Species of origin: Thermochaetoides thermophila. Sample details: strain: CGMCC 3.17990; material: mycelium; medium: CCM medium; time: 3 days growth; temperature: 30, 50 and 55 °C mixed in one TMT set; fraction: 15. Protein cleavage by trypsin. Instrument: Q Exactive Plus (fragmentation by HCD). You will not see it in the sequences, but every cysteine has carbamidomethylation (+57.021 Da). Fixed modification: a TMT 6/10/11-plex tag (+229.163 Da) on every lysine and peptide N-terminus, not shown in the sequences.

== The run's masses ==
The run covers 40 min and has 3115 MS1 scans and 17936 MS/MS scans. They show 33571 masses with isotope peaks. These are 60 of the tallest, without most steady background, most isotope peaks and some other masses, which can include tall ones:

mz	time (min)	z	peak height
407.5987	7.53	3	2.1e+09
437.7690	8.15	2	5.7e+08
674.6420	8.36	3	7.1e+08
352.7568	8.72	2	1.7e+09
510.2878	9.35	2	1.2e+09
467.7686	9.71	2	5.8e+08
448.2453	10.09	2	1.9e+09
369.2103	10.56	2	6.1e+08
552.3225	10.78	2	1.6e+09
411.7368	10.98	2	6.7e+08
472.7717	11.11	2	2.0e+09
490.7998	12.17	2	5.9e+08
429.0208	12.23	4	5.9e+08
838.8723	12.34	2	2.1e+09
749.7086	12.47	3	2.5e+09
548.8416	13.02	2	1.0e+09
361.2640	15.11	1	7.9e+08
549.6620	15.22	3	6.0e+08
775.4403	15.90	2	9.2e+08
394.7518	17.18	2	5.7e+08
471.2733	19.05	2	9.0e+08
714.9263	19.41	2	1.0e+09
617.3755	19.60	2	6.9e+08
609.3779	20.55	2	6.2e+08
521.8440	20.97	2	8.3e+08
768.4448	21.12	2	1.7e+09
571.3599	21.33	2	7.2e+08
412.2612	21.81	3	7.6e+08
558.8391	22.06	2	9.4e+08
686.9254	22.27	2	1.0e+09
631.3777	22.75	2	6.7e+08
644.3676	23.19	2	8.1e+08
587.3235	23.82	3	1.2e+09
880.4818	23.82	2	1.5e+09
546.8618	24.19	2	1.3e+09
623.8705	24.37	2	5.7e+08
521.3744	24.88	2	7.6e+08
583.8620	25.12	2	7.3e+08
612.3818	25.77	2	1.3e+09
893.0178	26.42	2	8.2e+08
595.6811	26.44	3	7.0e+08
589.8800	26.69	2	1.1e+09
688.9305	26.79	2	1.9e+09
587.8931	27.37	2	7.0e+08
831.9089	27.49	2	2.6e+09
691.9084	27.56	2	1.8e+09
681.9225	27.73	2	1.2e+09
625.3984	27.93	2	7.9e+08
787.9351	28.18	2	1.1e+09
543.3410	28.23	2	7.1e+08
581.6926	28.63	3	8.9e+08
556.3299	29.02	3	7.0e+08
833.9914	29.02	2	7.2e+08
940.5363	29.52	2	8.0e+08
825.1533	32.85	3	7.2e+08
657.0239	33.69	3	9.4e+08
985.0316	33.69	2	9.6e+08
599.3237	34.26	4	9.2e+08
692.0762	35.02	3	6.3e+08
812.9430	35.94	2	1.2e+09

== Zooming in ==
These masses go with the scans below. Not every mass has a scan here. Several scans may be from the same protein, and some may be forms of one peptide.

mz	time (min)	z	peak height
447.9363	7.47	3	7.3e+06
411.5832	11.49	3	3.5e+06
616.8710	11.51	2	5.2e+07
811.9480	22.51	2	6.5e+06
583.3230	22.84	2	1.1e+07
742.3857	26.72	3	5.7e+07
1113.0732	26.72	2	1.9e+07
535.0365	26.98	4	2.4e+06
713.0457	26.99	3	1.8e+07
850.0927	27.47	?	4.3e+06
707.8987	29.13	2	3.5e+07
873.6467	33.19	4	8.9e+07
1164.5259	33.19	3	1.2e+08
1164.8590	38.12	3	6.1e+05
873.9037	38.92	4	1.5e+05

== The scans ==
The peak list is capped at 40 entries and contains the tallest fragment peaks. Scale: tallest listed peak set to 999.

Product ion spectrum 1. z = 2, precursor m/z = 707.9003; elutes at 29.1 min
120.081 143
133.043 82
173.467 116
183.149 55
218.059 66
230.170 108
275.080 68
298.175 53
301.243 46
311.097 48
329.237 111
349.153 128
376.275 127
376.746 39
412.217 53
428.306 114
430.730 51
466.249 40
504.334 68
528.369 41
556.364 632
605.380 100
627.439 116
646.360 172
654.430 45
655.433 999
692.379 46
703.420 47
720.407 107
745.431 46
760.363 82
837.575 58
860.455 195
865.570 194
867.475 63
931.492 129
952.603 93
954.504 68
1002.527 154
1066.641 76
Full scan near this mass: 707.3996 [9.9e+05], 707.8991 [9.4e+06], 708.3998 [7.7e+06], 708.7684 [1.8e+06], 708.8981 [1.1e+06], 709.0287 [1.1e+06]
Candidate sequences: {"VVQVPLSNCGL": 0.99}
From: Uncharacterized protein (CTHT_0068470, G0SH28, Chaetomium thermophilum)
Ions assigned: y3 at 349.15; y7 at 760.36; b1 at 329.24; b2 at 428.31; b3 at 556.36; b4 at 655.43; b6 at 865.57; b7 at 952.60; b8 at 1066.64; a1 at 301.24; a3 at 528.37; a4 at 627.44; a6 at 837.58; internal CG at 218.06; internal NC at 275.08; internal PLS at 298.18; internal PLSN at 412.22; Imm-C(cam) at 133.04; tag ion at 230.17

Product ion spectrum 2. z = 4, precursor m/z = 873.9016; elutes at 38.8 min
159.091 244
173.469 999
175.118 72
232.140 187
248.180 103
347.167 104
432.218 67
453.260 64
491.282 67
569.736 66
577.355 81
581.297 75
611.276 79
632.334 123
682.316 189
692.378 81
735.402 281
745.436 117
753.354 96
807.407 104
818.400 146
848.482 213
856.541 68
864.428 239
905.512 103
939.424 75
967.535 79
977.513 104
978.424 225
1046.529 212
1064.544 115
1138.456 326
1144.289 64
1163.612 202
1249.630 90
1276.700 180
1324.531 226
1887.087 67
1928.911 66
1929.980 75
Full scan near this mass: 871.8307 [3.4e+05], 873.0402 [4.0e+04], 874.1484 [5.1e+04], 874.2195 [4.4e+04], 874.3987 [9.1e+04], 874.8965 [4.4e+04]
Candidate sequences: {"NFPFIGGSEAIGGWNSPNCGTCWAATYN[+0.9840]GR selected as M+1": 0.90}
From: Uncharacterized protein (CTHT_0068470, G0SH28, Chaetomium thermophilum)
Ions assigned: y1 at 175.12; y2 at 232.14; y3 at 347.17; y5 at 611.28; y6 at 682.32; y7 at 753.35; y8 at 939.42; b2 at 491.28; b4 at 735.40; b5 at 848.48; b6 at 905.51; b10 at 1249.63; Imm-W at 159.09

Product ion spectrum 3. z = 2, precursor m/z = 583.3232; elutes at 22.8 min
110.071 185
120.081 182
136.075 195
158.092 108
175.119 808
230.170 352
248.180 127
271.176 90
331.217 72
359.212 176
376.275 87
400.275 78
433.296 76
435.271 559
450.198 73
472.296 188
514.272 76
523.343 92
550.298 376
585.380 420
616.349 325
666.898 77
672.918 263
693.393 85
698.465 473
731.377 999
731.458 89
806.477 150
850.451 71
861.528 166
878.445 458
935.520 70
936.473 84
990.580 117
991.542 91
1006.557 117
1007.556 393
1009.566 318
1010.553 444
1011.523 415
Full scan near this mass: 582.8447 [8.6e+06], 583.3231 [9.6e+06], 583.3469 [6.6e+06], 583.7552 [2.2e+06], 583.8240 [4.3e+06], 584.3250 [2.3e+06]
Candidate sequences: {"GLTDDFIR": 0.99}
From: Putative wiskott-aldrich syndrome protein (CTHT_0012580, G0S173, Chaetomium thermophilum)
Ions assigned: y1 at 175.12; y3 at 435.27; y4 at 550.30; b2 at 400.28; b4 at 616.35; b5 at 731.38; b6 at 878.45; y1-NH3 at 158.09; y2-NH3 at 271.18; a6 at 850.45; Imm-F at 120.08; tag ion at 230.17
Further peaks fit a co-eluting peptide: EILLYER/2 at m/z 582.85, with b2 at 472.30; b3 at 585.38; y5 at 693.39; b4 at 698.47; y6 at 806.48; b5 at 861.53

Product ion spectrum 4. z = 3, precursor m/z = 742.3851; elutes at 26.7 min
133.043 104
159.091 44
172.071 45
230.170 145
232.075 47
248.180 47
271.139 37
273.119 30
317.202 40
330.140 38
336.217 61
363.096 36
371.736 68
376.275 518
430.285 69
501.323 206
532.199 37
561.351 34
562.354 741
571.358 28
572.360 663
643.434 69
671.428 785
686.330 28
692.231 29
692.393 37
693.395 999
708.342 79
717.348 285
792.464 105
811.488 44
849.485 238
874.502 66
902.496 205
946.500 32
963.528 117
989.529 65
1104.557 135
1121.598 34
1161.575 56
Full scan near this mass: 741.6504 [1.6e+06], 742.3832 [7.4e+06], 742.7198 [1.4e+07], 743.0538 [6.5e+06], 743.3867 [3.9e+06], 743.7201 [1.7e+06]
Candidate sequences: {"SLAAVACSDGTNGVMWK": 0.99}
From: Uncharacterized protein (CTHT_0068470, G0SH28, Chaetomium thermophilum)
Ions assigned: y1 at 376.28; y2 at 562.35; y3 at 693.40; y4 at 792.46; y5 at 849.49; y6 at 963.53; y8 at 1121.60; b1 at 317.20; b2 at 430.29; b3 at 501.32; b4 at 572.36; b5 at 671.43; b7 at 902.50; b8 at 989.53; b9 at 1104.56; b10 at 1161.58; y6-NH3 at 946.50; a5 at 643.43; a7 at 874.50; internal NG at 172.07; internal AC at 232.08; internal NGV at 271.14; internal GTN at 273.12; internal GTNG at 330.14; internal CSD at 363.10; Imm-C(cam) at 133.04; Imm-W at 159.09; tag ion at 230.17

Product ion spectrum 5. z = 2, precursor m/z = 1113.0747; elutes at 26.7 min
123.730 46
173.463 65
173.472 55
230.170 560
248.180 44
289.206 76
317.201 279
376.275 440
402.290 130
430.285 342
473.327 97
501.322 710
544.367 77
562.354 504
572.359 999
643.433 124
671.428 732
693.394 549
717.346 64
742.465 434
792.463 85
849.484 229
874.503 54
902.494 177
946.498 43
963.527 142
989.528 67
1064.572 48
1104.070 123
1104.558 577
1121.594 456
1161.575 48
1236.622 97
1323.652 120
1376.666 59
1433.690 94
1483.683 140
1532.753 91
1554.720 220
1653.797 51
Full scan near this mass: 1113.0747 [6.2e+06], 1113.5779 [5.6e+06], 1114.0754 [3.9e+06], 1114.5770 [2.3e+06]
Same neutral mass as scan 4, at another charge and at about the same time. The peaks in common include that scan's b10, y1, y2, y3, y4, y5, y6 and y8.
Candidate sequences: {"SLAAVACSDGTNGVMWK": 0.99}
From: Uncharacterized protein (CTHT_0068470, G0SH28, Chaetomium thermophilum)
Ions assigned: y1 at 376.28; y2 at 562.35; y3 at 693.39; y4 at 792.46; y5 at 849.48; y6 at 963.53; y7 at 1064.57; y8 at 1121.59; y9 at 1236.62; y10 at 1323.65; y11 at 1483.68; y12 at 1554.72; y13 at 1653.80; b1 at 317.20; b2 at 430.29; b3 at 501.32; b4 at 572.36; b5 at 671.43; b6 at 742.47; b7 at 902.49; b8 at 989.53; b9 at 1104.56; b10 at 1161.58; b12 at 1376.67; b13 at 1433.69; b14 at 1532.75; y6-NH3 at 946.50; a1 at 289.21; a2 at 402.29; a3 at 473.33; a4 at 544.37; a5 at 643.43; a7 at 874.50; p-H2O++ at 1104.07; tag ion at 230.17

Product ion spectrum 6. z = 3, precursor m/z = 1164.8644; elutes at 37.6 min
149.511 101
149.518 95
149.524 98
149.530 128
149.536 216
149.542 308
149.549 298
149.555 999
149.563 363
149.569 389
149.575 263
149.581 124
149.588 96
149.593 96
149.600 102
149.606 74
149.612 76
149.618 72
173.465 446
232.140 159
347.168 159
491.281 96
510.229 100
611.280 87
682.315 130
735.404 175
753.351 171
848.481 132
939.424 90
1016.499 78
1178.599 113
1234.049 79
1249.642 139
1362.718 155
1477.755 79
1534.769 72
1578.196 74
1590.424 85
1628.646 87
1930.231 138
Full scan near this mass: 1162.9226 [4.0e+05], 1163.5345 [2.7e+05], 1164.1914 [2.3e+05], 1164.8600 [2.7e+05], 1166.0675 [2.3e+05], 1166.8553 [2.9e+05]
Candidate sequences: {"NFPFIGGSEAIGGWNSPNCGTCWAATYN[+0.9840]GR selected as M+1": 0.90}
From: Uncharacterized protein (CTHT_0068470, G0SH28, Chaetomium thermophilum)
Ions assigned: y2 at 232.14; y3 at 347.17; y4 at 510.23; y5 at 611.28; y6 at 682.32; y7 at 753.35; y8 at 939.42; y14 at 1628.65; b2 at 491.28; b4 at 735.40; b5 at 848.48; b9 at 1178.60; b10 at 1249.64; b11 at 1362.72

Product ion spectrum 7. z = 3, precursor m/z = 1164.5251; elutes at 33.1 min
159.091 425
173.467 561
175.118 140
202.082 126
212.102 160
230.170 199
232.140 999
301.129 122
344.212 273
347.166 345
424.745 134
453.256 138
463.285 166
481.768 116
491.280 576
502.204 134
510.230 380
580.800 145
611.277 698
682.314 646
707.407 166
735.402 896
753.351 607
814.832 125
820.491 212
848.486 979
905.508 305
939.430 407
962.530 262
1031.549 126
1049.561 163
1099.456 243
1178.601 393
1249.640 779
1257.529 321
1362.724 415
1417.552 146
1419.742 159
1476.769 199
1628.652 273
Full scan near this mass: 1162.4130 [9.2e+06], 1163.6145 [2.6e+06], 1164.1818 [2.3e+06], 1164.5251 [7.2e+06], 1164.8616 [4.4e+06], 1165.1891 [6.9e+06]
Candidate sequences: {"NFPFIGGSEAIGGWNSPNCGTCWAATYN[+0.9840]GR": 0.99}
From: Uncharacterized protein (CTHT_0068470, G0SH28, Chaetomium thermophilum)
Ions assigned: y1 at 175.12; y2 at 232.14; y3 at 347.17; y4 at 510.23; y5 at 611.28; y6 at 682.31; y7 at 753.35; y8 at 939.43; y9 at 1099.46; y11 at 1257.53; y12 at 1417.55; y14 at 1628.65; y14++ at 814.83; b1 at 344.21; b2 at 491.28; b4 at 735.40; b5 at 848.49; b6 at 905.51; b7 at 962.53; b8 at 1049.56; b9 at 1178.60; b10 at 1249.64; b11 at 1362.72; b12 at 1419.74; b13 at 1476.77; b8-H2O at 1031.55; a2 at 463.29; a4 at 707.41; a5 at 820.49; internal NS at 202.08; internal PN at 212.10; internal WN at 301.13; Imm-W at 159.09; tag ion at 230.17

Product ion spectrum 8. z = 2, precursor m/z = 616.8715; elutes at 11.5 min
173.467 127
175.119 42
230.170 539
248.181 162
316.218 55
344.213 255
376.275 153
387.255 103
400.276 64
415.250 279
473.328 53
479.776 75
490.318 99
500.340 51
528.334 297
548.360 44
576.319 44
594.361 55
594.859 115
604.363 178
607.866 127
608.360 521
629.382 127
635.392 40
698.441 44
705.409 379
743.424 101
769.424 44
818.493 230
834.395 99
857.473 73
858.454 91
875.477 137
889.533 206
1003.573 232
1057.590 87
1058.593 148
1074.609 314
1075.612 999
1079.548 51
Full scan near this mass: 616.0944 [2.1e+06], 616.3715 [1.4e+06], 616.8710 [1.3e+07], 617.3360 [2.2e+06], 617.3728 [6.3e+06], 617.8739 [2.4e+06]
Candidate sequences: {"NALTNNK": 0.99}
From: Uncharacterized protein (CTHT_0068470, G0SH28, Chaetomium thermophilum)
Ions assigned: y1 at 376.28; y2 at 490.32; y3 at 604.36; y4 at 705.41; y5 at 818.49; y6 at 889.53; b1 at 344.21; b2 at 415.25; b3 at 528.33; b4 at 629.38; b5 at 743.42; b6 at 857.47; a1 at 316.22; a2 at 387.26; a3 at 500.34; p-H2O++ at 607.87; p-NH3++ at 608.36; tag ion at 230.17

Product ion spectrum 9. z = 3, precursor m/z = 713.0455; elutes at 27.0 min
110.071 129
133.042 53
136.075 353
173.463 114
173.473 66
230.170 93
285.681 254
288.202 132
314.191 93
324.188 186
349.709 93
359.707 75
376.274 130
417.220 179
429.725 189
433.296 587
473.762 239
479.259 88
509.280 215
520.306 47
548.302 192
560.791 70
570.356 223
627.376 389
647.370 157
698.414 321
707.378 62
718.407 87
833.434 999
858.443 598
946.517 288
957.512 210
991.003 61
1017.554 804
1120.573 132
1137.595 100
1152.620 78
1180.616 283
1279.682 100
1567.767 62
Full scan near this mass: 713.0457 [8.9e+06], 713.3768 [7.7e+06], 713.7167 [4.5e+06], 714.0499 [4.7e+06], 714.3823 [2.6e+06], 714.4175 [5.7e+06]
Candidate sequences: {"GNFVADLAYVCAGHGK": 0.99}
From: Large ribosomal subunit protein mL67 (CTHT_0022730, G0S4G5, Chaetomium thermophilum)
Ions assigned: y1 at 376.27; y2 at 433.30; y3 at 570.36; y3++ at 285.68; y4 at 627.38; y4++ at 314.19; y5 at 698.41; y5++ at 349.71; y6 at 858.44; y6++ at 429.73; y7 at 957.51; y7++ at 479.26; y8 at 1120.57; y8++ at 560.79; b3 at 548.30; b4 at 647.37; b5 at 718.41; b6 at 833.43; b7 at 946.52; b8 at 1017.55; b9 at 1180.62; b10 at 1279.68; b13 at 1567.77; a3 at 520.31; a9 at 1152.62; Imm-H at 110.07; Imm-C(cam) at 133.04; Imm-Y at 136.08; tag ion at 230.17

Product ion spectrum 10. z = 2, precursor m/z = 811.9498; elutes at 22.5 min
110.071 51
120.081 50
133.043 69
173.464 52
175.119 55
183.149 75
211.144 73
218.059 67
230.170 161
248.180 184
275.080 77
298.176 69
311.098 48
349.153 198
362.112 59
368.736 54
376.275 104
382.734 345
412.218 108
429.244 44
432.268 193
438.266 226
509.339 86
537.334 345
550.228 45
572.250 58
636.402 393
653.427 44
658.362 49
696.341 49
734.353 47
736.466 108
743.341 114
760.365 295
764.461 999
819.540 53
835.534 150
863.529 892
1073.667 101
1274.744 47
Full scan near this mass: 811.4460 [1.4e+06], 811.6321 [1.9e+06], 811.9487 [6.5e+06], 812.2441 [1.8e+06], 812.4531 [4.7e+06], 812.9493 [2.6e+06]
Compared with scan 1, the neutral mass is about 208.10 Da heavier. The peaks in common include that scan's y3 and y7. Moved by the same mass: scan 1's b1 to 537.33 (b3 here), b2 to 636.40 (b4 here), b3 to 764.46 (b5 here), b4 to 863.53 (b6 here), b6 to 1073.67 (b8 here).
Candidate sequences: {"AHVVQVPLSNCGL": 0.99}
From: Uncharacterized protein (CTHT_0068470, G0SH28, Chaetomium thermophilum)
Ions assigned: y3 at 349.15; y5 at 550.23; y7 at 760.37; b2 at 438.27; b3 at 537.33; b4 at 636.40; b5 at 764.46; b6 at 863.53; b6++ at 432.27; b8 at 1073.67; b10 at 1274.74; y7-NH3 at 743.34; a3 at 509.34; a5 at 736.47; a6 at 835.53; internal PL-CO at 183.15; internal PL at 211.14; internal CG at 218.06; internal NC at 275.08; internal PLS at 298.18; internal SNC at 362.11; internal PLSN at 412.22; internal PLSNC at 572.25; Imm-H at 110.07; Imm-C(cam) at 133.04; tag ion at 230.17

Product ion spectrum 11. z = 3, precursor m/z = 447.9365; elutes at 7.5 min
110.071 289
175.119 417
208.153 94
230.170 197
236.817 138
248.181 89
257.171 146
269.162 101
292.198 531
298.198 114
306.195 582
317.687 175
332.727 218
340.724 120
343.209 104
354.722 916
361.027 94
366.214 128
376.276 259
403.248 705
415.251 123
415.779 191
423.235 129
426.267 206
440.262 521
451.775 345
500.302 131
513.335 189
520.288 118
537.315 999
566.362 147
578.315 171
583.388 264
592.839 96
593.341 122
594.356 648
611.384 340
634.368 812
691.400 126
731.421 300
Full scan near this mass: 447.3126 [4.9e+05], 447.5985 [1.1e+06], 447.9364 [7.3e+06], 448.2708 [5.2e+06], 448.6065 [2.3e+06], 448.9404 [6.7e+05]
Candidate sequences: {"RGPAPPPPPAR": 0.99}
From: Putative wiskott-aldrich syndrome protein (CTHT_0012580, G0S173, Chaetomium thermophilum)
Ions assigned: y1 at 175.12; y3 at 343.21; y4 at 440.26; y5 at 537.32; y5++ at 269.16; y6 at 634.37; y6++ at 317.69; y7 at 731.42; y7++ at 366.21; b4 at 611.38; b4++ at 306.20; b5++ at 354.72; b6++ at 403.25; b7++ at 451.78; b8++ at 500.30; y4-NH3 at 423.24; y5-NH3 at 520.29; b2-NH3 at 426.27; b4-NH3 at 594.36; a4 at 583.39; tag ion at 230.17

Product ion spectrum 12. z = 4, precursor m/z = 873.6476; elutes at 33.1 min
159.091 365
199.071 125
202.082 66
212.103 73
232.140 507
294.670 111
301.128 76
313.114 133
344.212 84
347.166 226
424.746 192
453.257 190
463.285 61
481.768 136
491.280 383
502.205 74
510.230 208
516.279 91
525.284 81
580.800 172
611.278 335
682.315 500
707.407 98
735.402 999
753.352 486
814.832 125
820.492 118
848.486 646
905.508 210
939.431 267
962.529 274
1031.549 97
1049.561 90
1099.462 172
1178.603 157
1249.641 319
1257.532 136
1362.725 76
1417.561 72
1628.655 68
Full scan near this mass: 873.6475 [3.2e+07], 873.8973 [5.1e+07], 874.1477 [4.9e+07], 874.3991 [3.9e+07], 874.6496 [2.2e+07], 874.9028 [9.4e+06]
The same neutral mass as scan 7, at another charge and at about the same time. Recurring here: scan 7's y6, y7, y8, y9, y11, y12, y14 and y14++.
Candidate sequences: {"NFPFIGGSEAIGGWNSPNCGTCWAATYN[+0.9840]GR": 0.99}
From: Uncharacterized protein (CTHT_0068470, G0SH28, Chaetomium thermophilum)
Ions assigned: y2 at 232.14; y3 at 347.17; y4 at 510.23; y5 at 611.28; y6 at 682.32; y7 at 753.35; y8 at 939.43; y9 at 1099.46; y11 at 1257.53; y12 at 1417.56; y14 at 1628.66; y14++ at 814.83; b1 at 344.21; b2 at 491.28; b4 at 735.40; b5 at 848.49; b6 at 905.51; b7 at 962.53; b8 at 1049.56; b9 at 1178.60; b10 at 1249.64; b11 at 1362.73; b8-H2O at 1031.55; a2 at 463.29; a4 at 707.41; a5 at 820.49; internal NS at 202.08; internal PN at 212.10; internal WN at 301.13; Imm-W at 159.09

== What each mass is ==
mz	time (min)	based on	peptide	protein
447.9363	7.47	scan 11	RGPAPPPPPAR	Putative wiskott-aldrich syndrome protein (G0S173)
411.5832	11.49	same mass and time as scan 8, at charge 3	NALTNNK	Uncharacterized protein (G0SH28)
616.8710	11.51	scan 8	NALTNNK	Uncharacterized protein (G0SH28)
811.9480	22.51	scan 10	AHVVQVPLSNCGL	Uncharacterized protein (G0SH28)
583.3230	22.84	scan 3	GLTDDFIR	Putative wiskott-aldrich syndrome protein (G0S173)
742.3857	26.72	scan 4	SLAAVACSDGTNGVMWK	Uncharacterized protein (G0SH28)
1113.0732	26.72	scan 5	SLAAVACSDGTNGVMWK	Uncharacterized protein (G0SH28)
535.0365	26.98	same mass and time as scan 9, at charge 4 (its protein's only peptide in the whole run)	GNFVADLAYVCAGHGK	Large ribosomal subunit protein mL67 (G0S4G5) (rests on one peptide)
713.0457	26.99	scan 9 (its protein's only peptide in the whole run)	GNFVADLAYVCAGHGK	Large ribosomal subunit protein mL67 (G0S4G5) (rests on one peptide)
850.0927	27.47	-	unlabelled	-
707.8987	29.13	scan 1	VVQVPLSNCGL	Uncharacterized protein (G0SH28)
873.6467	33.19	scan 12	NFPFIGGSEAIGGWNSPNCGTCWAATYN[+0.9840]GR	Uncharacterized protein (G0SH28)
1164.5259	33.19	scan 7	NFPFIGGSEAIGGWNSPNCGTCWAATYN[+0.9840]GR	Uncharacterized protein (G0SH28)
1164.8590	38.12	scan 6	NFPFIGGSEAIGGWNSPNCGTCWAATYN[+0.9840]GR selected as M+1	Uncharacterized protein (G0SH28)
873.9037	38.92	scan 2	NFPFIGGSEAIGGWNSPNCGTCWAATYN[+0.9840]GR selected as M+1	Uncharacterized protein (G0SH28)

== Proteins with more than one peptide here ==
- Scans 1, 2, 4, 5, 6, 7, 8, 10 and 12: 5 peptides of Uncharacterized protein (CTHT_0068470, G0SH28, Chaetomium thermophilum). These scans cover residues 33-49, 60-89, 111-117 and 126-138 of its 138 residues.
- Scans 3 and 11: 2 peptides of Putative wiskott-aldrich syndrome protein (CTHT_0012580, G0S173, Chaetomium thermophilum). These scans cover residues 225-232 and 297-307 of its 568 residues.